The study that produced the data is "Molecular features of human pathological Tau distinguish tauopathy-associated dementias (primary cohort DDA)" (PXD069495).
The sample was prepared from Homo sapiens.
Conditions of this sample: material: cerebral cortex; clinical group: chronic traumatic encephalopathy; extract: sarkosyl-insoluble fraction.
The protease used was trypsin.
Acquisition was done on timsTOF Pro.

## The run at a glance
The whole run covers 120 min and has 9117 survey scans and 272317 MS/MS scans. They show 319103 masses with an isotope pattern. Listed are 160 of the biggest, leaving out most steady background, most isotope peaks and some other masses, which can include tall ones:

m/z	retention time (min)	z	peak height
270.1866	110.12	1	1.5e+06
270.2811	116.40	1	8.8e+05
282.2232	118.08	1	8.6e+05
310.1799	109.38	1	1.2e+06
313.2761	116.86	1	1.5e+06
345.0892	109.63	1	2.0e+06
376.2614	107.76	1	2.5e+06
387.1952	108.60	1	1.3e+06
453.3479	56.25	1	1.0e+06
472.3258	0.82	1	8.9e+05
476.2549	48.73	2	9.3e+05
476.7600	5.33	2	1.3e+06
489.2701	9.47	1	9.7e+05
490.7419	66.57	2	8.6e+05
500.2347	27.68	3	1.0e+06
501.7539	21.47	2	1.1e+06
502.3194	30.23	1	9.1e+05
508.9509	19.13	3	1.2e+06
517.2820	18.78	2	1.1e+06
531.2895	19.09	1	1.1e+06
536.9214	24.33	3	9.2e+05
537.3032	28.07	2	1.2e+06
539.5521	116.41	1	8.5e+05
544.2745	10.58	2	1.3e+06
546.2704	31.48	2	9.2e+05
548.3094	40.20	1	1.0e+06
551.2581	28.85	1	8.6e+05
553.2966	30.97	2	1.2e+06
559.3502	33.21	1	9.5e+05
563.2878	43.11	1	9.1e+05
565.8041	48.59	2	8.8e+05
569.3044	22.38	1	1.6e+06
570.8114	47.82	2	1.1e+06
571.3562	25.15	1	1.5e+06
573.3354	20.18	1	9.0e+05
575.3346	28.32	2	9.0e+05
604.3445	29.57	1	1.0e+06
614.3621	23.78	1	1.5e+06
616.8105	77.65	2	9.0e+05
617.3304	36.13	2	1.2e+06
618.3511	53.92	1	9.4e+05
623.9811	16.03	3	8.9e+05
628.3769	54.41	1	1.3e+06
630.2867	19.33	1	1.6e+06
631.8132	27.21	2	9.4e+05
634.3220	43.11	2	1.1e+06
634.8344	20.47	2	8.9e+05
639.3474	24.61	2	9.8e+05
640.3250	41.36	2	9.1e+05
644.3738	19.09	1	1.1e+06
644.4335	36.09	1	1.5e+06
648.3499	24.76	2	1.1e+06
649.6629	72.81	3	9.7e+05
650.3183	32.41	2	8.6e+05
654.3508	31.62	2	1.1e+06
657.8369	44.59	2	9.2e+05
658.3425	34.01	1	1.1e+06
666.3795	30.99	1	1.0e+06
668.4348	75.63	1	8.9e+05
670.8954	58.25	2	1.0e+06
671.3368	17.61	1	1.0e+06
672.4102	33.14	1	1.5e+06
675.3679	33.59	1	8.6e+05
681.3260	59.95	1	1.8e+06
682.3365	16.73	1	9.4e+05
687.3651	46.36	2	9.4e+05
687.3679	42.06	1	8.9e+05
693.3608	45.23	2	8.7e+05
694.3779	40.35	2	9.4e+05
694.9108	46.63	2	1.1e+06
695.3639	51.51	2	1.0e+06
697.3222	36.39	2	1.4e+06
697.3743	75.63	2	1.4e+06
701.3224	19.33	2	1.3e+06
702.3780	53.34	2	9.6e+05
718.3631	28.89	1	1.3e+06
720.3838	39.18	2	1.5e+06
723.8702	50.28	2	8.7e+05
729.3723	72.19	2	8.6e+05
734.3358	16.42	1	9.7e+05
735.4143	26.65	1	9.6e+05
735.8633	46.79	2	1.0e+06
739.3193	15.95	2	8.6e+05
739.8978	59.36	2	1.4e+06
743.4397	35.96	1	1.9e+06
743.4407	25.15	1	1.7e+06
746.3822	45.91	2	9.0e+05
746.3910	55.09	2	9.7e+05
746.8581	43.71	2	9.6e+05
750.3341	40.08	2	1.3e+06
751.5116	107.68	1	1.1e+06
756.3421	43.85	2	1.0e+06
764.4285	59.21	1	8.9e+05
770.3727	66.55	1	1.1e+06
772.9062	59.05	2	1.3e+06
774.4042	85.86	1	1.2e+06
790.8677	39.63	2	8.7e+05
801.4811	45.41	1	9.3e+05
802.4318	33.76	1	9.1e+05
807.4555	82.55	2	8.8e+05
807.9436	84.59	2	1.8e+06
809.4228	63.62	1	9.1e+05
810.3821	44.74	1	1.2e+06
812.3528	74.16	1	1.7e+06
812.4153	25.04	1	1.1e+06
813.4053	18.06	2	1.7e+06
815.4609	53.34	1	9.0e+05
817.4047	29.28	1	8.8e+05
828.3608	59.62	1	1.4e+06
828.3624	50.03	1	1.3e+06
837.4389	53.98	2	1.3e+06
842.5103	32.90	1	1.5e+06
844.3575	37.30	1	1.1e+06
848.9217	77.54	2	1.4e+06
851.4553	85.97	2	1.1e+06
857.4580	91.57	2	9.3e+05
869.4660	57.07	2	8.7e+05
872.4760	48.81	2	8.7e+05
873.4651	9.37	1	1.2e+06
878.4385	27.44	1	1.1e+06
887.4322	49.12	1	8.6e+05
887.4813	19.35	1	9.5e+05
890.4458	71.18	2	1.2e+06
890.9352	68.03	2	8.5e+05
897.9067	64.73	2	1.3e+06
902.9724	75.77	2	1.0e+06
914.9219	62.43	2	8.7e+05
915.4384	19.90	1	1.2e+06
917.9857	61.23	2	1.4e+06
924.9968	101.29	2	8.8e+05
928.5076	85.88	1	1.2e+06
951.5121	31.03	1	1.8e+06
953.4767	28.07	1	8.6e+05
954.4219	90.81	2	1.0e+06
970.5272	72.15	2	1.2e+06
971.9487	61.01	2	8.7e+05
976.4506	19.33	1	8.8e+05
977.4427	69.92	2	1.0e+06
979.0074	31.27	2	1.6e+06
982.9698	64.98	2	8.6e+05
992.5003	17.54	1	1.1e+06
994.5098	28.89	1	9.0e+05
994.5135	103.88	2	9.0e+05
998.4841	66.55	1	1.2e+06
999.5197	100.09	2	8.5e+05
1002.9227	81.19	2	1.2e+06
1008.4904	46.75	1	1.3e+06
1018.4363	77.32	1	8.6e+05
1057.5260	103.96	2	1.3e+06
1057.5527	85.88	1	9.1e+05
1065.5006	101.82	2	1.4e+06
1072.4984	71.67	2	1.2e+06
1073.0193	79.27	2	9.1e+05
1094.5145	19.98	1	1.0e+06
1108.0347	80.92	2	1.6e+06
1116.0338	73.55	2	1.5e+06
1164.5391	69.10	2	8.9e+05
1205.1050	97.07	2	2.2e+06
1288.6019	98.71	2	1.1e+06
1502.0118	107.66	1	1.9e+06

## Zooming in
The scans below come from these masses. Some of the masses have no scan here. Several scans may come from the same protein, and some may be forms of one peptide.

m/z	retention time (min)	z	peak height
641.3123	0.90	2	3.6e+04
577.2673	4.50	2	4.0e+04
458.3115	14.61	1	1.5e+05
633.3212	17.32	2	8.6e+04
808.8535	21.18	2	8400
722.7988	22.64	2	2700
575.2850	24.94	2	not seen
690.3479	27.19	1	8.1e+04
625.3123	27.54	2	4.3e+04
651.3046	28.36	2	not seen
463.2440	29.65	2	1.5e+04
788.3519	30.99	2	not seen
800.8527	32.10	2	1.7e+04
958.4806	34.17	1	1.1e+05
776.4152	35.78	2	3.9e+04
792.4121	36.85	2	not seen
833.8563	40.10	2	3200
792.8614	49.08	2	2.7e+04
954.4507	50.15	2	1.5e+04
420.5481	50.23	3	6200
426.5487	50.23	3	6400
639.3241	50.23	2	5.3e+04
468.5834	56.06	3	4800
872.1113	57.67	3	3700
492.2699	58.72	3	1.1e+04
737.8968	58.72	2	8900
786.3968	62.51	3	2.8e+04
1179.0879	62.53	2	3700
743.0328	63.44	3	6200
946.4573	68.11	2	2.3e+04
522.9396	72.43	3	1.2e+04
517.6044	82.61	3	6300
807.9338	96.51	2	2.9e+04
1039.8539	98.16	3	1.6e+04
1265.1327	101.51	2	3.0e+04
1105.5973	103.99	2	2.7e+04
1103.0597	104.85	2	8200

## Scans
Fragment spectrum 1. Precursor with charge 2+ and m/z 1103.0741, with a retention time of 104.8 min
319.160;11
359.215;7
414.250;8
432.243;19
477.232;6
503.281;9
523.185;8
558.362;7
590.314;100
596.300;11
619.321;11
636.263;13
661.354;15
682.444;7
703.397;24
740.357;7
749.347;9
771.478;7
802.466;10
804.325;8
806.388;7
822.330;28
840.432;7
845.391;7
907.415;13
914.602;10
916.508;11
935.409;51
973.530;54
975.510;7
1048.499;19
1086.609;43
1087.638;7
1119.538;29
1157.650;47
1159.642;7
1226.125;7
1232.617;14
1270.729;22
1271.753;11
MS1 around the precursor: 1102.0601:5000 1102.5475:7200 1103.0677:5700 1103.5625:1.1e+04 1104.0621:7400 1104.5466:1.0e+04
Putative IDs:
1. EGISINC[Trioxidation]GLLALGNVISALGDK (85%)
2. none of these (15%)
Source protein: Kinesin-like protein KIF21A (KIF21A, Q7Z4S6)
Fragment ions: {"319.160": "y3", "432.243": "y4", "503.281": "y5", "590.314": "y6", "596.300": "b6-18", "703.397": "y7", "802.466": "y8", "804.325": "b8-18", "822.330": "b8", "907.415": "a9", "916.508": "y9", "935.409": "b9", "973.530": "y10", "1048.499": "b10", "1086.609": "y11", "1119.538": "b11", "1157.650": "y12", "1232.617": "b12", "1270.729": "y13"}

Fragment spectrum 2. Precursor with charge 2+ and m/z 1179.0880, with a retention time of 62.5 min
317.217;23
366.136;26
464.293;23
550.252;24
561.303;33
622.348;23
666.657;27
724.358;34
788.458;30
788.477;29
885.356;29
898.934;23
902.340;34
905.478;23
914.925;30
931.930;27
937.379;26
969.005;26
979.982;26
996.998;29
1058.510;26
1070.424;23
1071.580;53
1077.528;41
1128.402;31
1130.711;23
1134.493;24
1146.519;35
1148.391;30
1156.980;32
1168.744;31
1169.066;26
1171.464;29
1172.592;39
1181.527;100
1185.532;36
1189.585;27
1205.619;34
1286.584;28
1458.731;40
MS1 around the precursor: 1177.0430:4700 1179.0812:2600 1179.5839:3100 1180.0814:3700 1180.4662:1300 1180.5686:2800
Putative IDs:
1. IEGC[Propionamide]HIC[Propionamide]TSVTPGEPQVFLGK (90%)
Source protein: Kinesin-like protein KIF21A (KIF21A, Q7Z4S6)
Fragment ions: {"317.217": "y3", "464.293": "y4", "724.358": "b6", "788.458": "y7", "1071.580": "y10", "1077.528": "b19(2+)", "1185.532": "b10", "1286.584": "b11"}

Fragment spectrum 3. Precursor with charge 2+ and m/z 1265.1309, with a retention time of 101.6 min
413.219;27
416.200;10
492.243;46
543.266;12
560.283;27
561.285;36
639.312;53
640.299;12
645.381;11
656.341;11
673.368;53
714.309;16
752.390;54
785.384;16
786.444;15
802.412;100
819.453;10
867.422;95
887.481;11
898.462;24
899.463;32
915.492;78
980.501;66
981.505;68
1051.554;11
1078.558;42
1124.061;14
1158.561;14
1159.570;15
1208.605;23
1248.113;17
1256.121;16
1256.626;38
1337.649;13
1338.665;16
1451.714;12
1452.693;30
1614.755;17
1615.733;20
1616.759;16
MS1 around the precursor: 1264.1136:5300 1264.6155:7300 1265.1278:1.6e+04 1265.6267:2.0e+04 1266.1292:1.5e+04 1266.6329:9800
Putative IDs:
1. VNAQFLELYNEEVLDLFDTTR (99%)
Source protein: Kinesin-like protein KIF21A (KIF21A, Q7Z4S6)
Fragment ions: {"413.219": "b4", "492.243": "y4", "543.266": "b5-17", "560.283": "b5", "639.312": "y5", "656.341": "b6-17", "673.368": "b6", "752.390": "y6", "785.384": "b7-17", "802.412": "b7", "867.422": "y7", "898.462": "b8-17", "915.492": "b8", "980.501": "y8", "981.505": "y8 isotope", "1078.558": "b9", "1158.561": "y19(2+)", "1208.605": "y10", "1256.121": "p-18(2+)", "1256.626": "p-17(2+)", "1337.649": "y11", "1451.714": "y12", "1614.755": "y13"}

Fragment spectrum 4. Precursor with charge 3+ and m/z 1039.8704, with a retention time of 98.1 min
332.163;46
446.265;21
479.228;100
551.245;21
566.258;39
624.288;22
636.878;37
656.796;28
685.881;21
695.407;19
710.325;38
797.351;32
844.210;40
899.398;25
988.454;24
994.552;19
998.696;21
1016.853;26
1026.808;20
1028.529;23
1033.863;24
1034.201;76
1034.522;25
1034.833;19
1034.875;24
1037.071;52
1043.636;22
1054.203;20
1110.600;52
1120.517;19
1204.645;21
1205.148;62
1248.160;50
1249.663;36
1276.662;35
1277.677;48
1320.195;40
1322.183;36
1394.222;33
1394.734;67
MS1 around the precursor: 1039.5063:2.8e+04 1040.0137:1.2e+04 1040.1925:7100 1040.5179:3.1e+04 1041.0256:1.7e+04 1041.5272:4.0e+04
Putative IDs:
1. APYFSGSSTFSPTILSSDKETIEIIDLAK (90%)
Source protein: Kinesin-like protein KIF21A (KIF21A, Q7Z4S6)
Fragment ions: {"332.163": "b3", "446.265": "y4", "479.228": "b4", "566.258": "b5", "636.878": "y11(2+)", "685.881": "y12-17(2+)", "710.325": "b7", "797.351": "b8", "1033.863": "p-18(3+)", "1034.201": "p-17(3+)", "1037.071": "y19(2+)", "1110.600": "y20(2+)", "1204.645": "y22(2+)", "1248.160": "y23(2+)", "1276.662": "y24(2+)", "1320.195": "y25(2+)"}

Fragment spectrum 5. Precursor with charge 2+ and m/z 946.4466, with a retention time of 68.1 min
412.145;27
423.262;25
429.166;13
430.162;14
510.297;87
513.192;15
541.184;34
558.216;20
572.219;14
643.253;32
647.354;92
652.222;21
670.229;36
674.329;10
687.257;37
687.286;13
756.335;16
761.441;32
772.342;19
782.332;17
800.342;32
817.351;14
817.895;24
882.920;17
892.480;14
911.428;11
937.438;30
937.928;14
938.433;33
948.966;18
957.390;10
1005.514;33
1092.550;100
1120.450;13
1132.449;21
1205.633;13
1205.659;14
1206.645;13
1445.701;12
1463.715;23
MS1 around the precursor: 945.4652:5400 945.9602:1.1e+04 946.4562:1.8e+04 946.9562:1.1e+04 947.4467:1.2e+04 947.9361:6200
Putative IDs:
1. AGEGNEEISNMIHSYIK (99%)
Source protein: Kinesin-like protein KIF21A (KIF21A, Q7Z4S6)
Fragment ions: {"412.145": "b5-17", "423.262": "y3", "429.166": "b5", "510.297": "y4", "541.184": "b6-17", "558.216": "b6", "647.354": "y5", "670.229": "b7-17", "687.257": "b7", "772.342": "a8", "782.332": "b8-18", "800.342": "b8", "817.895": "y14(2+)", "937.438": "p-18(2+)", "937.928": "p-17(2+)", "1005.514": "y8", "1092.550": "y9", "1132.449": "b11", "1205.633": "y10", "1206.645": "y10 isotope", "1445.701": "y12-18", "1463.715": "y12"}

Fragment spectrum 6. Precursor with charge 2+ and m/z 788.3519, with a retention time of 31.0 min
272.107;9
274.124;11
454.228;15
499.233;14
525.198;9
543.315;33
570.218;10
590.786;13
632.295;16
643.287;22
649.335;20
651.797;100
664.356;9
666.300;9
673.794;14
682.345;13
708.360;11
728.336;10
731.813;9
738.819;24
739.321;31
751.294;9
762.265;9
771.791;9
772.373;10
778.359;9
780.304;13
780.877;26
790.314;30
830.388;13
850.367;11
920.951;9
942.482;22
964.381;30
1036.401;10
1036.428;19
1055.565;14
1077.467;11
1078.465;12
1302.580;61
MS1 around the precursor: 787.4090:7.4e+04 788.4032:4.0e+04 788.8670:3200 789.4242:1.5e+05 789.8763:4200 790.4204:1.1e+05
Putative IDs:
1. VC[Propionamide]PQIDADNATDN[Deamidated]K (35%)
2. VC[Propionamide]PQIDADN[Deamidated]ATDNK (25%)
3. none of these (40%)
The fragments leave the site open.
Source protein: Kinesin-like protein KIF21A (KIF21A, Q7Z4S6), if the peptide is right
Fragment ions, taking the likeliest candidate: {"274.124": "b2", "454.228": "internal PQID", "499.233": "b4", "643.287": "y12-17(2+)", "651.797": "y12(2+)", "738.819": "y13(2+)", "739.321": "y13(2+) isotope", "964.381": "y9", "1077.467": "y10", "1078.465": "y10 isotope", "1302.580": "y12"}

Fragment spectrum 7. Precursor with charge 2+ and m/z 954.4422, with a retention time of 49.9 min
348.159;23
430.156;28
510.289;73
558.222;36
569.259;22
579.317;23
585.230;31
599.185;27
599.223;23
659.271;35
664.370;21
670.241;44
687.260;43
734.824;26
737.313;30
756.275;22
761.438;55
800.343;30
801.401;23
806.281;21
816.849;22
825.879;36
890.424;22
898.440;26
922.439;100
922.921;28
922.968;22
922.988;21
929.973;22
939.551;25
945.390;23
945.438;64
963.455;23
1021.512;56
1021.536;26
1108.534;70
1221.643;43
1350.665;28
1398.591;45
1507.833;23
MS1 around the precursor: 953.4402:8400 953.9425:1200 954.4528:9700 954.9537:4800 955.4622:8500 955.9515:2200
Relative to scan 5, this peptide measures about 15.99 Da heavier. Shared peaks include scan 5's b6, b7, b8 and y4. Moved by the same mass, divided by the ion's charge: that scan's y8 to 1021.512, y9 to 1108.534, y10 to 1221.643, y14(2+) to 825.879.
Putative IDs:
1. AGEGNEEISNM[Oxidation]IHSYIK (90%)
Source protein: Kinesin-like protein KIF21A (KIF21A, Q7Z4S6)
Fragment ions: {"430.156": "internal EGNE", "510.289": "y4", "558.222": "b6", "670.241": "b7-17", "687.260": "b7", "800.343": "b8", "825.879": "y14(2+)", "890.424": "y15(2+)", "922.439": "p-64(2+)", "945.438": "p-18(2+)", "1021.512": "y8", "1108.534": "y9", "1221.643": "y10", "1350.665": "y11", "1398.591": "b13"}

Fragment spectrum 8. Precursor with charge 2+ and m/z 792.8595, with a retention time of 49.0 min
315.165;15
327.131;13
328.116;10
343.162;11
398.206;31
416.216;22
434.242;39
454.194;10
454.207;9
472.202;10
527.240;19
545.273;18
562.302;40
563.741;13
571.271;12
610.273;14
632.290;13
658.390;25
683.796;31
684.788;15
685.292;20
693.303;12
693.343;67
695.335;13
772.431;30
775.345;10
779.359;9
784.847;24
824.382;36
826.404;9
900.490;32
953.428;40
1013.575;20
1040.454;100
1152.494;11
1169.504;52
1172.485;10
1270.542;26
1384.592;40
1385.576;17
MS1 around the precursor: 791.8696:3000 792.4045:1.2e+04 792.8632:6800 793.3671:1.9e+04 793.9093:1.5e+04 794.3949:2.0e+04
Putative IDs:
1. TVNTESEMMQC[Propionamide]LK (99%)
Source protein: Kinesin-like protein KIF21A (KIF21A, Q7Z4S6)
Fragment ions: {"315.165": "b3", "398.206": "b4-18", "416.216": "b4", "434.242": "y3", "527.240": "b5-18", "545.273": "y4-17", "562.302": "y4", "632.290": "b6", "683.796": "y11-18(2+)", "693.343": "y5", "824.382": "y6", "953.428": "y7", "1040.454": "y8", "1169.504": "y9", "1270.542": "y10", "1384.592": "y11"}

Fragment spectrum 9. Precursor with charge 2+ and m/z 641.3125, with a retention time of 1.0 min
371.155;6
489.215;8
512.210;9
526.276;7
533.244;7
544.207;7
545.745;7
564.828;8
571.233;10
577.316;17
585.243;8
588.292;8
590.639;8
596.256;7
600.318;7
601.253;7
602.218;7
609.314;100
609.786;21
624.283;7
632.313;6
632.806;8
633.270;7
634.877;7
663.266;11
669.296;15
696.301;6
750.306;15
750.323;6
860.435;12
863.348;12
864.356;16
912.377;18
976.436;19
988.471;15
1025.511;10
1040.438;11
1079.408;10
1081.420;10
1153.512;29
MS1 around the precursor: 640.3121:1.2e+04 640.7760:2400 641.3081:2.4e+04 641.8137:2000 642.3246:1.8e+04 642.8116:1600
Putative IDs:
1. KLQQDVM[Oxidation]EM[Oxidation]K (99%)
Source protein: Kinesin-like protein KIF21A (KIF21A, Q7Z4S6)
Fragment ions: {"512.210": "y8-17(2+)", "609.314": "p-64(2+)", "632.313": "p-18(2+)", "632.806": "p-17(2+)", "669.296": "y5", "912.377": "y7", "976.436": "y8-64", "988.471": "b8", "1040.438": "y8", "1153.512": "y9"}

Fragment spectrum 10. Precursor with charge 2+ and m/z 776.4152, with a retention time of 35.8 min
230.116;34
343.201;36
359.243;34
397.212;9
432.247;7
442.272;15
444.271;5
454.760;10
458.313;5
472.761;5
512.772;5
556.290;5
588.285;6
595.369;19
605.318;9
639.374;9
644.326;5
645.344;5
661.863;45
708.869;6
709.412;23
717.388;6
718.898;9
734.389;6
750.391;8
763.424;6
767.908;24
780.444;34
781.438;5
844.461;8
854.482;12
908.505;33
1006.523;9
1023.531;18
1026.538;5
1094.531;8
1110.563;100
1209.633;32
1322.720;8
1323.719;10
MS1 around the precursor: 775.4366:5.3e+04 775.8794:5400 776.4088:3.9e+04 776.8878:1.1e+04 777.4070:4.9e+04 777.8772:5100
Putative IDs:
1. TQLVSDQANHVLAR (99%)
Source protein: Kinesin-like protein KIF21A (KIF21A, Q7Z4S6)
Fragment ions: {"230.116": "b2", "343.201": "b3", "359.243": "y3", "442.272": "b4", "454.760": "y8(2+)", "458.313": "y4", "588.285": "b11-18(2+)", "595.369": "y5", "605.318": "y11(2+)", "644.326": "b6", "661.863": "y12(2+)", "709.412": "y6", "717.388": "y13-17(2+)", "763.424": "y7-17", "767.908": "p-17(2+)", "780.444": "y7", "908.505": "y8", "1006.523": "y9-17", "1023.531": "y9", "1094.531": "b10", "1110.563": "y10", "1209.633": "y11", "1322.720": "y12", "1323.719": "y12 isotope"}

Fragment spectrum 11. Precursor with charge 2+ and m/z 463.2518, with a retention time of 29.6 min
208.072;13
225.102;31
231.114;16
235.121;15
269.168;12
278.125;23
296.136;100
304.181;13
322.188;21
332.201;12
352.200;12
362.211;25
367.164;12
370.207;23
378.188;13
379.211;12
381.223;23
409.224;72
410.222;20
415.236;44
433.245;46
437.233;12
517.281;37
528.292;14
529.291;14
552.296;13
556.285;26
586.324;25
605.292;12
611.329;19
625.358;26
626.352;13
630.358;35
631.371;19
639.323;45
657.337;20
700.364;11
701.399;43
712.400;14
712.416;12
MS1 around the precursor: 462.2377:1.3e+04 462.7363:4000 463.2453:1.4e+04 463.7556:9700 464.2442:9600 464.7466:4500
Putative IDs:
1. SHAIFTIH (99%)
Source protein: Kinesin-like protein KIF21A (KIF21A, Q7Z4S6) (or a close relative)
Fragment ions: {"225.102": "b2", "278.125": "b3-18", "296.136": "b3", "322.188": "internal HAI", "352.200": "y3-18", "362.211": "internal IFT", "370.207": "y3", "381.223": "a4", "409.224": "b4", "433.245": "internal AIFT", "517.281": "y4", "528.292": "a5", "556.285": "b5", "630.358": "y5", "639.323": "b6-18", "657.337": "b6", "701.399": "y6"}

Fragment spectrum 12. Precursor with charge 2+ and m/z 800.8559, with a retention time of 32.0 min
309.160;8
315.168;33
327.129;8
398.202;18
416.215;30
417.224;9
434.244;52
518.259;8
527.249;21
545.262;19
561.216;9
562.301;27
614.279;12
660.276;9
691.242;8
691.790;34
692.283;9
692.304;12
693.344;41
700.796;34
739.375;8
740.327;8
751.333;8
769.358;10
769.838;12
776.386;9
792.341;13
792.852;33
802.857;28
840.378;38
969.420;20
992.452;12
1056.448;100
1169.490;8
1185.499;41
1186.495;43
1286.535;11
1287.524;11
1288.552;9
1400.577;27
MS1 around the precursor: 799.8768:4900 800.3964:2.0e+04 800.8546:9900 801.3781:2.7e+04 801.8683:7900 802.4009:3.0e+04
Relative to scan 8, the neutral mass is about 15.99 Da heavier. Shared peaks include scan 8's b3, b4, y3, y4 and y5. Moved by the same mass: that scan's y6 to 840.378, y7 to 969.420, y8 to 1056.448, y9 to 1185.499, y10 to 1286.535.
Putative IDs:
1. TVNTESEM[Oxidation]MQC[Propionamide]LK (95%)
Source protein: Kinesin-like protein KIF21A (KIF21A, Q7Z4S6)
Fragment ions: {"315.168": "b3", "398.202": "b4-18", "416.215": "b4", "417.224": "y3-17", "434.244": "y3", "527.249": "b5-18", "545.262": "b5", "562.301": "y4", "614.279": "b6-18", "691.790": "y11-18(2+)", "692.283": "y11-17(2+)", "693.344": "y5", "700.796": "y11(2+)", "792.341": "p-17(2+)", "840.378": "y6", "969.420": "y7", "992.452": "y8-64", "1056.448": "y8", "1185.499": "y9", "1186.495": "y9 isotope", "1286.535": "y10", "1400.577": "y11"}

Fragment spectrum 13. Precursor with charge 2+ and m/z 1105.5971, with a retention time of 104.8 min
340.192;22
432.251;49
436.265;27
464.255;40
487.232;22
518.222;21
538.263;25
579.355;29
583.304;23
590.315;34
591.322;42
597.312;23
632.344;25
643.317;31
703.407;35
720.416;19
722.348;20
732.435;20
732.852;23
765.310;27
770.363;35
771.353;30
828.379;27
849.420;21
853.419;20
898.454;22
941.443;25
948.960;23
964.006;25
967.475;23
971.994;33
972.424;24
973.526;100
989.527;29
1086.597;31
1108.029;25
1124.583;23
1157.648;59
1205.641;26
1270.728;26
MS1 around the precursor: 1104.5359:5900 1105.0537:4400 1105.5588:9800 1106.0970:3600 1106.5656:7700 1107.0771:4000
Putative IDs:
1. [Glu->pyro-Glu]-EGISINC[Propionamide]GLLALGNVISALGDK (40%)
2. none of these (60%)
Source protein: Kinesin-like protein KIF21A (KIF21A, Q7Z4S6), if the peptide is right
Fragment ions: {"432.251": "y4", "464.255": "b5-18", "590.315": "y6", "703.407": "y7", "770.363": "b7", "973.526": "y10", "1086.597": "y11", "1124.583": "b11", "1157.648": "y12", "1270.728": "y13"}

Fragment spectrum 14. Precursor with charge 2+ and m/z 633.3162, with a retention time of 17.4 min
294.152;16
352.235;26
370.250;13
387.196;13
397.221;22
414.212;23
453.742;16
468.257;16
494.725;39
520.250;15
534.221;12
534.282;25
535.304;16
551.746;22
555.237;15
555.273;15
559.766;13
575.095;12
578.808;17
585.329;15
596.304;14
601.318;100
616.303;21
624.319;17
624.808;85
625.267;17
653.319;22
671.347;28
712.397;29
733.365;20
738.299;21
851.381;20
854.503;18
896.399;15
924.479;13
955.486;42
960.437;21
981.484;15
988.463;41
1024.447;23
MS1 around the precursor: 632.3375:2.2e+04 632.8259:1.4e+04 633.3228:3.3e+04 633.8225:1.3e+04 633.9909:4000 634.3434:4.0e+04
Putative IDs:
1. KLQQDVMEM[Oxidation]K (70%)
2. KLQQDVM[Oxidation]EMK (20%)
The fragments leave the site open.
Source protein: Kinesin-like protein KIF21A (KIF21A, Q7Z4S6)
Fragment ions, taking the likeliest candidate: {"294.152": "y2", "352.235": "b3-18", "370.250": "b3", "596.304": "b5-17", "624.319": "p-18(2+)", "624.808": "p-17(2+)", "896.399": "y7", "1024.447": "y8"}

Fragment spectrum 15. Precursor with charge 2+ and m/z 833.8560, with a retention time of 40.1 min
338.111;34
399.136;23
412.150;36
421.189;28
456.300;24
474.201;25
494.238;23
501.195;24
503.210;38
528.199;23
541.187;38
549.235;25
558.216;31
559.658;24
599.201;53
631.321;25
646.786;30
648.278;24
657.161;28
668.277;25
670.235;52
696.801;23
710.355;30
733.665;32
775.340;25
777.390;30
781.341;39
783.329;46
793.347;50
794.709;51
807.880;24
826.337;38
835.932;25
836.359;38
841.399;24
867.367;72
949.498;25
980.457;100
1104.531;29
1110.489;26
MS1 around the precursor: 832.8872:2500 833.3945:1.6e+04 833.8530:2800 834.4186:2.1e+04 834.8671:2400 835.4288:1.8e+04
Relative to scan 7, this peptide measures about 241.17 Da lighter. The peaks in common include that scan's b6. Shifted by that mass: scan 7's y9 to 867.367 (y7 here), y10 to 980.457 (y8 here).
Putative IDs:
1. AGEGNEEISNM[Oxidation]IHSY (60%)
2. none of these (40%)
Source protein: Kinesin-like protein KIF21A (KIF21A, Q7Z4S6), if the peptide is right
Fragment ions: {"412.150": "b5-17", "541.187": "b6-17", "558.216": "b6", "648.278": "y5-18", "668.277": "y11-17(2+)", "670.235": "b7-17", "696.801": "y12-17(2+)", "783.329": "b8-17", "867.367": "y7", "980.457": "y8"}

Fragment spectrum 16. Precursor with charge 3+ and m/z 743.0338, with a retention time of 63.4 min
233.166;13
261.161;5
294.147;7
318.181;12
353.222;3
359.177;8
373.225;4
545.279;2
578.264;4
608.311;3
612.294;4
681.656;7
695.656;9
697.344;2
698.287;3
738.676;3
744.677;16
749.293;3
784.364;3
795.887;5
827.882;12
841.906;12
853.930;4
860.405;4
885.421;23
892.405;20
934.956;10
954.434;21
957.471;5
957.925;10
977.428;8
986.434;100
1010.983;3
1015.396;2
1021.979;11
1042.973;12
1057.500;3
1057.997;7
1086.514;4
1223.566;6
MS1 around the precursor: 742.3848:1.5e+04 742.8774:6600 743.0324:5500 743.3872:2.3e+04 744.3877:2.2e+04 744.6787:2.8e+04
Putative IDs:
1. IAC[Propionamide]VSPSDRDFM[Oxidation]ETLNTLK (85%)
2. none of these (15%)
Source protein: Kinesin-like protein KIF21A (KIF21A, Q7Z4S6) (or a close relative)
Fragment ions: {"359.177": "b3", "545.279": "b5", "681.656": "y17(3+)", "841.906": "y14(2+)", "885.421": "y15(2+)", "934.956": "y16(2+)", "1021.979": "y17(2+)", "1057.500": "y18(2+)", "1057.997": "y18(2+) isotope"}

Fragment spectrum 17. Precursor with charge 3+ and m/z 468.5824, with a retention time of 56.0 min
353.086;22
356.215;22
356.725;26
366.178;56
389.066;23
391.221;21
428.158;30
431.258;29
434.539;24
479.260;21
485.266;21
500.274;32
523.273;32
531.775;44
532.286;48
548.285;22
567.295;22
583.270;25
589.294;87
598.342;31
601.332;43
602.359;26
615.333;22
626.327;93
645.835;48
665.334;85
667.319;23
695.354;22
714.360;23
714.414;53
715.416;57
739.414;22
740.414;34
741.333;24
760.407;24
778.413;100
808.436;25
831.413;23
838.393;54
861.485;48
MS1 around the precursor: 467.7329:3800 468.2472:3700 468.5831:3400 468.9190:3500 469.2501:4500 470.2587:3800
Putative IDs:
1. LLDHFLSM[Oxidation]GINK (99%)
Source protein: Kinesin-like protein KIF21A (KIF21A, Q7Z4S6)
Fragment ions: {"366.178": "internal LDH", "431.258": "y4", "479.260": "b4", "531.775": "y9(2+)", "589.294": "y10(2+)", "601.332": "y6-64", "626.327": "b5", "645.835": "y11(2+)", "665.334": "y6", "714.414": "y7-64", "739.414": "b6", "760.407": "y7-18", "778.413": "y7", "808.436": "b7-18", "861.485": "y8-64"}

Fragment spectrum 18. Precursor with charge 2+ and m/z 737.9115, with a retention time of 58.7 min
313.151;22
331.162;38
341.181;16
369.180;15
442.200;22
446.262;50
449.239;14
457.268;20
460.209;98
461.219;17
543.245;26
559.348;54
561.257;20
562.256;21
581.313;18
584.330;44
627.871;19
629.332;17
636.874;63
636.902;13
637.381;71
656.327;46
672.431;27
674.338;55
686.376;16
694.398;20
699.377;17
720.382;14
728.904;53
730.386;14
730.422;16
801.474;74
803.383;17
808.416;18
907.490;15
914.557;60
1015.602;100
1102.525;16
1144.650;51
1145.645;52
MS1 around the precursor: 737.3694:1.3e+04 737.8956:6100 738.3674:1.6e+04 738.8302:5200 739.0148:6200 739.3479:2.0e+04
Putative IDs:
1. SDKETIEIIDLAK (99%)
Source protein: Kinesin-like protein KIF21A (KIF21A, Q7Z4S6)
Fragment ions: {"313.151": "b3-18", "331.162": "b3", "442.200": "b4-18", "446.262": "y4", "457.268": "internal TIEI", "460.209": "b4", "543.245": "b5-18", "559.348": "y5", "561.257": "b5", "627.871": "y11-18(2+)", "629.332": "b11(2+)", "636.874": "y11(2+)", "637.381": "y11(2+) isotope", "656.327": "b6-18", "672.431": "y6", "674.338": "b6", "694.398": "y12(2+)", "728.904": "p-18(2+)", "801.474": "y7", "803.383": "b7", "914.557": "y8", "1015.602": "y9", "1144.650": "y10", "1145.645": "y10 isotope"}

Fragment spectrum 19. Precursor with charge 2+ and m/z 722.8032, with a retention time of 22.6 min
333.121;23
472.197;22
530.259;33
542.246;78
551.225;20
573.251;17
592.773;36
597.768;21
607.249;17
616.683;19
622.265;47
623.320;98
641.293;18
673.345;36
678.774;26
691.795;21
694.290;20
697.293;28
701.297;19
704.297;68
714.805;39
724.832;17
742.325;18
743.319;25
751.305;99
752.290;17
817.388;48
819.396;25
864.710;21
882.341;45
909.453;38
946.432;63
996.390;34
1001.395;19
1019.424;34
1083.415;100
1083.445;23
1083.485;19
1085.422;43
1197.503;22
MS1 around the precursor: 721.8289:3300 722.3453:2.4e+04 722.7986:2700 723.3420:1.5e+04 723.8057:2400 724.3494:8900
Putative IDs:
1. M[Oxidation]TISNMEADM[Oxidation]NR (99%)
Source protein: Kinesin-like protein KIF21A (KIF21A, Q7Z4S6)
Fragment ions: {"333.121": "internal SNM", "551.225": "y4", "622.265": "y5", "694.290": "b6", "751.305": "y6", "882.341": "y7", "996.390": "y8", "1019.424": "y9-64", "1083.415": "y9"}

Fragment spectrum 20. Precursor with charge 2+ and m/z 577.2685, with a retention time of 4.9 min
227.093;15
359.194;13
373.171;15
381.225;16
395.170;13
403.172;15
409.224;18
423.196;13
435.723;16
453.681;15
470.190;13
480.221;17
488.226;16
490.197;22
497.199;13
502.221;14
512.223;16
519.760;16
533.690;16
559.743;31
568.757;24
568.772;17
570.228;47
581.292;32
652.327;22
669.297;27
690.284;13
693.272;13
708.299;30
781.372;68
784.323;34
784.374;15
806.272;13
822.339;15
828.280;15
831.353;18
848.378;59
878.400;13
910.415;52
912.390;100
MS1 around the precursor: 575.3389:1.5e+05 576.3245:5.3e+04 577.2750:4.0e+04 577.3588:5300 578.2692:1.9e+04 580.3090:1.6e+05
Putative IDs:
1. LQQDVM[Oxidation]EM[Oxidation]K (99%)
Source protein: Kinesin-like protein KIF21A (KIF21A, Q7Z4S6)
Fragment ions: {"359.194": "y3-64", "423.196": "y3", "490.197": "internal QDVM[Oxidation]", "568.757": "p-17(2+)", "570.228": "y4", "669.297": "y5", "784.323": "y6", "912.390": "y7"}

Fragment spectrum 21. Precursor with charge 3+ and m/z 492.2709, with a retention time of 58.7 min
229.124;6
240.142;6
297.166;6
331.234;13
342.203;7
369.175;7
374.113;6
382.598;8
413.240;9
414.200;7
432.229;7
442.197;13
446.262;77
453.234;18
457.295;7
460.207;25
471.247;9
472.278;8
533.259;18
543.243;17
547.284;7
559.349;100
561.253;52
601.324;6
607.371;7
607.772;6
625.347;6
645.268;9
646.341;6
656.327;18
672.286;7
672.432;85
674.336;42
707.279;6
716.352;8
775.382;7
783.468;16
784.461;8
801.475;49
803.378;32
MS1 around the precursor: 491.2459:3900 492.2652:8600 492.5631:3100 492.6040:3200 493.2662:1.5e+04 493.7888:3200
Same neutral mass as scan 18, in a different charge state and at about the same time. Recurring here: that scan's b4, b5, b6, b7, y4, y5, y6 and y7.
Putative IDs:
1. SDKETIEIIDLAK (99%)
Source protein: Kinesin-like protein KIF21A (KIF21A, Q7Z4S6)
Fragment ions: {"331.234": "y3", "342.203": "internal IID", "413.240": "internal IDLA", "442.197": "b4-18", "446.262": "y4", "460.207": "b4", "471.247": "internal EIID", "472.278": "internal KETI", "533.259": "a5", "543.243": "b5-18", "559.349": "y5", "561.253": "b5", "646.341": "a6", "656.327": "b6-18", "672.432": "y6", "674.336": "b6", "775.382": "a7", "783.468": "y7-18", "801.475": "y7", "803.378": "b7"}

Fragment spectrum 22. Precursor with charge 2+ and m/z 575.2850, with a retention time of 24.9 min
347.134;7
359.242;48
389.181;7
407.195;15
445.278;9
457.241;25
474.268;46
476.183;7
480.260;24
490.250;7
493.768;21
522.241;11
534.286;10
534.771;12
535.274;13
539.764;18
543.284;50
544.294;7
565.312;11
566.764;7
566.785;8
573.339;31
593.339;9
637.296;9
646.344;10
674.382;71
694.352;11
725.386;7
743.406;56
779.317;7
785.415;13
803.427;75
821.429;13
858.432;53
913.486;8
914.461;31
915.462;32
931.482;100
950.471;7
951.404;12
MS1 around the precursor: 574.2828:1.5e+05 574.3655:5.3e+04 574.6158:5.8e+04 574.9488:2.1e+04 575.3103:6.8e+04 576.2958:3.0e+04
Putative IDs:
1. AM[Oxidation]QETVDALR (99%)
Source protein: Kinesin-like protein KIF21A (KIF21A, Q7Z4S6)
Fragment ions: {"347.134": "b3", "359.242": "y3", "457.241": "y4-17", "474.268": "y4", "476.183": "b4", "539.764": "y9(2+)", "543.284": "p-64(2+)", "566.764": "p-17(2+)", "573.339": "y5", "674.382": "y6", "785.415": "y7-18", "803.427": "y7", "913.486": "y8-18", "914.461": "y8-17", "915.462": "y8-17 isotope", "931.482": "y8"}

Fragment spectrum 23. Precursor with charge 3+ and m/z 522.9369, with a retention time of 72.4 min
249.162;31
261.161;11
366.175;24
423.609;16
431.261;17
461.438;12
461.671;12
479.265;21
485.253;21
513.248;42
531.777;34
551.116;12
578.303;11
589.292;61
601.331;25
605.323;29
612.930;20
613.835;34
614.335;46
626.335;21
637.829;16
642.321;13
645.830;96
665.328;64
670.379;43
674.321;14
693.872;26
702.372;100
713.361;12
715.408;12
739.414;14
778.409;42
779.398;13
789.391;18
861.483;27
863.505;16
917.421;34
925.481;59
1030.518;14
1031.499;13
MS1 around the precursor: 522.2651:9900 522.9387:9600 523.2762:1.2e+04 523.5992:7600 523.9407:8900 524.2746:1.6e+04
Against scan 17, the neutral mass is about 163.06 Da heavier. Shared peaks include that scan's y4, y6, y7, y9(2+), y10(2+) and y11(2+). Shifted by that mass: scan 17's b4 to 642.321 (b5 here), b5 to 789.391 (b6 here).
Putative IDs:
1. YLLDHFLSM[Oxidation]GINK (99%)
Source protein: Kinesin-like protein KIF21A (KIF21A, Q7Z4S6)
Fragment ions: {"249.162": "a2", "261.161": "internal FL", "366.175": "internal LDH", "431.261": "y4", "479.265": "internal LLDH", "485.253": "internal HFLS", "513.248": "internal LDHF", "531.777": "y9(2+)", "578.303": "y5", "589.292": "y10(2+)", "601.331": "y6-64", "614.335": "a5", "642.321": "b5", "645.830": "y11(2+)", "665.328": "y6", "702.372": "y12(2+)", "778.409": "y7", "789.391": "b6", "861.483": "y8-64", "925.481": "y8"}

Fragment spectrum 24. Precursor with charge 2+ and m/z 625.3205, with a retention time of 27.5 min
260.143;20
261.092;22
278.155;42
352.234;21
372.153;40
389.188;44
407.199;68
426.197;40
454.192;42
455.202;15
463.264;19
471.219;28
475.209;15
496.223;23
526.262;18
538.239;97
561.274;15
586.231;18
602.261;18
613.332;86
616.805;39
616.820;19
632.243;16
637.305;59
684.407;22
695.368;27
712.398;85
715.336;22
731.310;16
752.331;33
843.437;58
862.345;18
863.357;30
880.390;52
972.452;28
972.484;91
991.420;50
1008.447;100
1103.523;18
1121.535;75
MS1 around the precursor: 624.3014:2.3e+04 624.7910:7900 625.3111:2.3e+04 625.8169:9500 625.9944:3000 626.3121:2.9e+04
Against scan 9, this peptide measures about 31.98 Da lighter. Shifted by that mass: scan 9's y5 to 637.305, y7 to 880.390, y8 to 1008.447, y9 to 1121.535.
Putative IDs:
1. KLQQDVMEMK (99%)
Source protein: Kinesin-like protein KIF21A (KIF21A, Q7Z4S6)
Fragment ions: {"260.143": "y2-18", "261.092": "internal ME", "278.155": "y2", "352.234": "b3-18", "372.153": "internal QQD", "389.188": "y3-18", "407.199": "y3", "471.219": "internal QQDV", "496.223": "y8-17(2+)", "538.239": "y4", "561.274": "y9(2+)", "613.332": "b5", "616.805": "p-17(2+)", "637.305": "y5", "684.407": "a6", "695.368": "b6-17", "712.398": "b6", "752.331": "y6", "843.437": "b7", "863.357": "y7-17", "880.390": "y7", "972.484": "b8", "991.420": "y8-17", "1008.447": "y8", "1103.523": "b9", "1121.535": "y9"}

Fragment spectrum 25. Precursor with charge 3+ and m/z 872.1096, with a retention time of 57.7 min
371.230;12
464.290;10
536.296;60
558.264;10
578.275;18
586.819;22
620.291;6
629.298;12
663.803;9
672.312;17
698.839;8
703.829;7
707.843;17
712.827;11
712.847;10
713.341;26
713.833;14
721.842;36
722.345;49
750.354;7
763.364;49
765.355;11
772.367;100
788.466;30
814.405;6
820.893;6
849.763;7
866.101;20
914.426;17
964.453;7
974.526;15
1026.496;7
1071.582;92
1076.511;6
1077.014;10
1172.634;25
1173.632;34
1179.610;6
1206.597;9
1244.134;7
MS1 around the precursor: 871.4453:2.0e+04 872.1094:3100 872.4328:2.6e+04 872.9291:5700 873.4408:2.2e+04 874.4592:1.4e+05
Relative to scan 2, the neutral mass is about 257.15 Da heavier. Recurring here: that scan's y4, y7 and y10.
Putative IDs:
1. EKIEGC[Propionamide]HIC[Propionamide]TSVTPGEPQVFLGK (90%)
Source protein: Kinesin-like protein KIF21A (KIF21A, Q7Z4S6)
Fragment ions: {"371.230": "b3", "464.290": "y4", "536.296": "y10(2+)", "578.275": "b9(2+)", "586.819": "y11(2+)", "663.803": "b11-17(2+)", "672.312": "b11(2+)", "712.827": "b12-18(2+)", "713.341": "b6-18", "721.842": "b12(2+)", "722.345": "b12(2+) isotope", "763.364": "b13-18(2+)", "772.367": "b13(2+)", "788.466": "y7", "820.893": "b14(2+)", "866.101": "p-18(3+)", "964.453": "b8-17", "974.526": "y9", "1026.496": "b18(2+)", "1071.582": "y10", "1172.634": "y11", "1173.632": "y11 isotope"}

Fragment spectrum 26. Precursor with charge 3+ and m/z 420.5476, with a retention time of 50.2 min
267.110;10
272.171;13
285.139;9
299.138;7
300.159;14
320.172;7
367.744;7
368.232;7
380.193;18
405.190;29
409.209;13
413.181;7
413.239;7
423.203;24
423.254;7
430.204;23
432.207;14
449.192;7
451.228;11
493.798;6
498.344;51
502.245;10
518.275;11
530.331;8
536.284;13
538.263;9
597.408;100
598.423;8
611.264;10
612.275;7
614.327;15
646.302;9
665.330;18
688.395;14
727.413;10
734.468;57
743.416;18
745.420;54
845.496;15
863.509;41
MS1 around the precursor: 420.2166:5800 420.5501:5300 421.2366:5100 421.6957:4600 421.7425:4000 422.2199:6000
Putative IDs:
1. FHFVDLAGS[Dehydrated]ER (20%)
2. FHFVDLAGSE[Dehydrated]R (15%)
3. none of these (65%)
The fragments leave the site open.
Source protein: Kinesin-like protein KIF21A (KIF21A, Q7Z4S6) (or a close relative), if the peptide is right
Fragment ions, taking the likeliest candidate: {"285.139": "b2", "380.193": "b6(2+)", "413.181": "y4-17", "430.204": "y4", "432.207": "b3", "614.327": "y6", "646.302": "b5"}

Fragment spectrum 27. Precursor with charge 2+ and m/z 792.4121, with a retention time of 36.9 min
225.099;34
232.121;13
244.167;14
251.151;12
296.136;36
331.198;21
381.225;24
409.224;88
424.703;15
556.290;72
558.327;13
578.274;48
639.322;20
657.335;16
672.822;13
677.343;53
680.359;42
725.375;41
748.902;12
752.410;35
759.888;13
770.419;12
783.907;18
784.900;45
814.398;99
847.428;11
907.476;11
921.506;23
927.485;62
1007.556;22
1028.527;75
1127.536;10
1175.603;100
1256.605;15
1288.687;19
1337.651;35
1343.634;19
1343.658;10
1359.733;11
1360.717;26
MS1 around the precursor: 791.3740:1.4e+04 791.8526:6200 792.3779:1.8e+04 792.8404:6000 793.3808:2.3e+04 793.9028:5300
Relative to scan 11, this peptide measures about 658.32 Da heavier. Recurring here: scan 11's b2, b3, b4, b5 and b6. Shifted by that mass: scan 11's y3 to 1028.527 (y8 here), y4 to 1175.603 (y9 here), y5 to 1288.687 (y10 here), y6 to 1359.733 (y11 here).
Putative IDs:
1. SHAIFTIHVC[Propionamide]QTR (99%)
Source protein: Kinesin-like protein KIF21A (KIF21A, Q7Z4S6)
Fragment ions: {"225.099": "b2", "251.151": "internal IH", "296.136": "b3", "381.225": "a4", "409.224": "b4", "556.290": "b5", "578.274": "y4", "639.322": "b6-18", "657.335": "b6", "677.343": "y5", "680.359": "y11(2+)", "748.902": "y12(2+)", "752.410": "b7-18", "770.419": "b7", "783.907": "p-17(2+)", "814.398": "y6", "907.476": "b8", "927.485": "y7", "1028.527": "y8", "1175.603": "y9", "1288.687": "y10", "1359.733": "y11"}

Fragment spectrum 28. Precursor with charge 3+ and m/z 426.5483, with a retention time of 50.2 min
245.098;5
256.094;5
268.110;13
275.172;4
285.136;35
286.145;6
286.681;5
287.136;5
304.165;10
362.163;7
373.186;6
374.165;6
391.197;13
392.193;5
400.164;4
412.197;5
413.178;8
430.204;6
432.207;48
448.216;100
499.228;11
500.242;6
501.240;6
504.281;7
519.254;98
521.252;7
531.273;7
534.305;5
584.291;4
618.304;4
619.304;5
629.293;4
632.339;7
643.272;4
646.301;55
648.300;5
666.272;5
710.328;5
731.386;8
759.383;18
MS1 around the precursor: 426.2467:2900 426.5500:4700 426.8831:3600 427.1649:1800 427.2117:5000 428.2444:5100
Putative IDs:
1. FHFVDLAGSER (99%)
Source protein: Kinesin-like protein KIF21A (KIF21A, Q7Z4S6) (or a close relative)
Fragment ions: {"285.136": "b2", "287.136": "y2-17", "304.165": "y2", "373.186": "y3-18", "374.165": "y3-17", "391.197": "y3", "430.204": "y4-18", "432.207": "b3", "448.216": "y4", "501.240": "y5-18", "519.254": "y5", "531.273": "b4", "618.304": "a5", "632.339": "y6", "646.301": "b5", "731.386": "a6", "759.383": "b6"}

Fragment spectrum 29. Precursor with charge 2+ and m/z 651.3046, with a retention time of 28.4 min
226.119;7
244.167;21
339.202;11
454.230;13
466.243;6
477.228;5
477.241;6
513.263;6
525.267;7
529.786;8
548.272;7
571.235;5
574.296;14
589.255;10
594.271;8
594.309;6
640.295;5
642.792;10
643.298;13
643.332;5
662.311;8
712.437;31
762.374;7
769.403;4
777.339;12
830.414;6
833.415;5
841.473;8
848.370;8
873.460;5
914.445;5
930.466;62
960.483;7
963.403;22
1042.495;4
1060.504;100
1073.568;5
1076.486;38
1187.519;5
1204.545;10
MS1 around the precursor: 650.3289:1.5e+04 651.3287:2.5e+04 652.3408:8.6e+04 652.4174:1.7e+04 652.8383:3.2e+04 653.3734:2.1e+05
Putative IDs:
1. PQIDADNATDNK (99%)
Source protein: Kinesin-like protein KIF21A (KIF21A, Q7Z4S6)
Fragment ions: {"226.119": "b2", "339.202": "b3", "454.230": "b4", "477.228": "y4", "525.267": "b5", "548.272": "y5", "640.295": "b6", "642.792": "p-17(2+)", "643.298": "p-17(2+) isotope", "662.311": "y6", "777.339": "y7", "848.370": "y8", "963.403": "y9", "1076.486": "y10", "1187.519": "y11-17", "1204.545": "y11"}

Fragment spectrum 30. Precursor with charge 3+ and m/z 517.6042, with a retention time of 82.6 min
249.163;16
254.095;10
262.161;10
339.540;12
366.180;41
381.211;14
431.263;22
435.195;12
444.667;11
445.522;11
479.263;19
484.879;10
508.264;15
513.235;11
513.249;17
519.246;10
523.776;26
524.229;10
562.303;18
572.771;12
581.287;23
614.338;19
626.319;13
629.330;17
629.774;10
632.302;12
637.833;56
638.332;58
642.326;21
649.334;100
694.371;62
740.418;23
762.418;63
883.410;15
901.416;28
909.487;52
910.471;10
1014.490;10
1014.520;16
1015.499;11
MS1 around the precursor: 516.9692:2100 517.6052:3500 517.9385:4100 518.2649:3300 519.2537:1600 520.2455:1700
Relative to scan 23, this peptide measures about 16.00 Da lighter. Shared peaks include that scan's b5 and y4. Shifted by that mass, divided by the ion's charge: scan 23's y5 to 562.303, y6 to 649.334, y7 to 762.418, y8 to 909.487, y9(2+) to 523.776.
Putative IDs:
1. YLLDHFLSMGINK (99%)
Source protein: Kinesin-like protein KIF21A (KIF21A, Q7Z4S6)
Fragment ions: {"249.163": "a2", "366.180": "internal LDH", "431.263": "y4", "479.263": "internal LLDH", "513.249": "internal LDHF", "523.776": "y9(2+)", "562.303": "y5", "581.287": "y10(2+)", "632.302": "y6-17", "637.833": "y11(2+)", "638.332": "y11(2+) isotope", "642.326": "b5", "649.334": "y6", "694.371": "y12(2+)", "762.418": "y7", "909.487": "y8"}

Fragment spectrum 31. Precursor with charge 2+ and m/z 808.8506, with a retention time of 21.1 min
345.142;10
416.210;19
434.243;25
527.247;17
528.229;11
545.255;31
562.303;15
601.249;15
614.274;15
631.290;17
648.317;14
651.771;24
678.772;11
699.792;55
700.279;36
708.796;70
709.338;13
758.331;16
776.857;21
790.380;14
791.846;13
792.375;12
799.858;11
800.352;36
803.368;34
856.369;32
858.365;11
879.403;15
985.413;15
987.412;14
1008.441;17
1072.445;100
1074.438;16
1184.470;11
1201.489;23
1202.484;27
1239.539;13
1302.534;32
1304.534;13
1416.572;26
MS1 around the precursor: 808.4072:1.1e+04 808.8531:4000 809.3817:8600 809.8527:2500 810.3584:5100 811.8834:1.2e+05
Compared with scan 12, this peptide measures about 15.99 Da heavier. The peaks in common include scan 12's b4, b5, y3 and y4. Shifted by that mass: that scan's y5 to 709.338, y6 to 856.369, y7 to 985.413, y8 to 1072.445, y9 to 1201.489.
Putative IDs:
1. TVNTESEM[Oxidation]M[Oxidation]QC[Propionamide]LK (99%)
Source protein: Kinesin-like protein KIF21A (KIF21A, Q7Z4S6)
Fragment ions: {"345.142": "internal NTE", "416.210": "b4", "434.243": "y3", "527.247": "b5-18", "528.229": "b5-17", "545.255": "b5", "562.303": "y4", "601.249": "y9(2+)", "614.274": "b6-18", "651.771": "y10(2+)", "699.792": "y11-18(2+)", "700.279": "y11-17(2+)", "708.796": "y11(2+)", "709.338": "y5", "758.331": "y12(2+)", "792.375": "y6-64", "856.369": "y6", "985.413": "y7", "1008.441": "y8-64", "1072.445": "y8", "1184.470": "y9-17", "1201.489": "y9", "1202.484": "y9 isotope", "1302.534": "y10", "1416.572": "y11"}

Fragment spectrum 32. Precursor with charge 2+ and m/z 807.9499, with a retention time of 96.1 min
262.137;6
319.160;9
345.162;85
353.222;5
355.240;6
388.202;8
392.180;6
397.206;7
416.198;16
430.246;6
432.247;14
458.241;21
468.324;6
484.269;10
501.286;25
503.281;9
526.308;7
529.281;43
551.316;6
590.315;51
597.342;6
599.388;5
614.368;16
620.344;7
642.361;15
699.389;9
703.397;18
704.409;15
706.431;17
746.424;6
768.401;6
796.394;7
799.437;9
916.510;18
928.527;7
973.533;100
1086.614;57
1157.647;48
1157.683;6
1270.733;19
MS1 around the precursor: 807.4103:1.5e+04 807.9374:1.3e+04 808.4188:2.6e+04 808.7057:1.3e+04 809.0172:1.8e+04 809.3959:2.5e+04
Against scan 1, this peptide measures about 590.25 Da lighter. The peaks in common include scan 1's y5, y6, y7, y9, y10, y11, y12 and y13. Moved by the same mass: scan 1's b9 to 345.162 (b3 here), b10 to 458.241 (b4 here), b11 to 529.281 (b5 here), b12 to 642.361 (b6 here).
Putative IDs:
1. C[Propionamide]GLLALGNVISALGDK (99%)
Source protein: Kinesin-like protein KIF21A (KIF21A, Q7Z4S6)
Fragment ions: {"262.137": "y2", "319.160": "y3", "345.162": "b3", "430.246": "a4", "432.247": "y4", "458.241": "b4", "501.286": "a5", "503.281": "y5", "529.281": "b5", "590.315": "y6", "614.368": "a6", "642.361": "b6", "699.389": "b7", "703.397": "y7", "796.394": "b8-17", "799.437": "p-17(2+)", "916.510": "y9", "973.533": "y10", "1086.614": "y11", "1157.647": "y12", "1270.733": "y13"}

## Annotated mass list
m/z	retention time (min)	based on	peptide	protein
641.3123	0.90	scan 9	KLQQDVM[Oxidation]EM[Oxidation]K	KIF21A
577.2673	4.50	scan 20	LQQDVM[Oxidation]EM[Oxidation]K	KIF21A
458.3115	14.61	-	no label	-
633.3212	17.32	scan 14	KLQQDVMEM[Oxidation]K (site uncertain)	KIF21A
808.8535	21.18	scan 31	TVNTESEM[Oxidation]M[Oxidation]QC[Propionamide]LK	KIF21A
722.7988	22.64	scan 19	M[Oxidation]TISNMEADM[Oxidation]NR	KIF21A
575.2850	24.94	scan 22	AM[Oxidation]QETVDALR	KIF21A
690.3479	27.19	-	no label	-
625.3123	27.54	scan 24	KLQQDVMEMK	KIF21A
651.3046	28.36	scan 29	PQIDADNATDNK	KIF21A
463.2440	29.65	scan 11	SHAIFTIH	KIF21A (or a close relative)
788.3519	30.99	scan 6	VC[Propionamide]PQIDADNATDN[Deamidated]K (only a guess)	KIF21A, if the peptide is right
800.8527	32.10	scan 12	TVNTESEM[Oxidation]MQC[Propionamide]LK	KIF21A
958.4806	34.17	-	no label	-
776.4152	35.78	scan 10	TQLVSDQANHVLAR	KIF21A
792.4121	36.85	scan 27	SHAIFTIHVC[Propionamide]QTR	KIF21A
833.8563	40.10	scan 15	AGEGNEEISNM[Oxidation]IHSY (uncertain)	KIF21A, if the peptide is right
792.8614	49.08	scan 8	TVNTESEMMQC[Propionamide]LK	KIF21A
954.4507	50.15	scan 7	AGEGNEEISNM[Oxidation]IHSYIK	KIF21A
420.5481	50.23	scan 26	FHFVDLAGS[Dehydrated]ER (only a guess)	KIF21A (or a close relative), if the peptide is right
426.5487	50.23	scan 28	FHFVDLAGSER	KIF21A (or a close relative)
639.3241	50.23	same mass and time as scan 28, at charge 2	FHFVDLAGSER	KIF21A (or a close relative)
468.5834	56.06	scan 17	LLDHFLSM[Oxidation]GINK	KIF21A
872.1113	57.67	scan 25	EKIEGC[Propionamide]HIC[Propionamide]TSVTPGEPQVFLGK	KIF21A
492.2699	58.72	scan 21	SDKETIEIIDLAK	KIF21A
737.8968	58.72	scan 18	SDKETIEIIDLAK	KIF21A
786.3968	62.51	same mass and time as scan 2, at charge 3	IEGC[Propionamide]HIC[Propionamide]TSVTPGEPQVFLGK	KIF21A
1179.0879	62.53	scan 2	IEGC[Propionamide]HIC[Propionamide]TSVTPGEPQVFLGK	KIF21A
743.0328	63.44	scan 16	IAC[Propionamide]VSPSDRDFM[Oxidation]ETLNTLK	KIF21A (or a close relative)
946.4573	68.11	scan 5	AGEGNEEISNMIHSYIK	KIF21A
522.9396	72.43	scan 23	YLLDHFLSM[Oxidation]GINK	KIF21A
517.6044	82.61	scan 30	YLLDHFLSMGINK	KIF21A
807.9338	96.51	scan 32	C[Propionamide]GLLALGNVISALGDK	KIF21A
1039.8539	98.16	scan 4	APYFSGSSTFSPTILSSDKETIEIIDLAK	KIF21A
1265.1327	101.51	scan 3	VNAQFLELYNEEVLDLFDTTR	KIF21A
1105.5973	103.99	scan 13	[Glu->pyro-Glu]-EGISINC[Propionamide]GLLALGNVISALGDK (only a guess)	KIF21A, if the peptide is right
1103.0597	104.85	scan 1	EGISINC[Trioxidation]GLLALGNVISALGDK	KIF21A

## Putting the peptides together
- Scans 1, 2, 3, 4, 5, 7, 8, 9, 10, 11, 12, 14, 16, 17, 18, 19, 20, 21, 22, 23, 24, 25, 27, 28, 29, 30, 31 and 32: 21 peptides of Kinesin-like protein KIF21A (KIF21A, Q7Z4S6). These scans cover residues 23-45, 144-164, 194-206, 226-238, 241-252, 270-280, 293-314, 345-363, 441-450, 454-484, 514-542, 758-767, 938-949 and 1039-1051 of its 1674 residues. 3 of the peptides could also come from a close relative. Scans 6, 13, 15 and 26 may belong here too.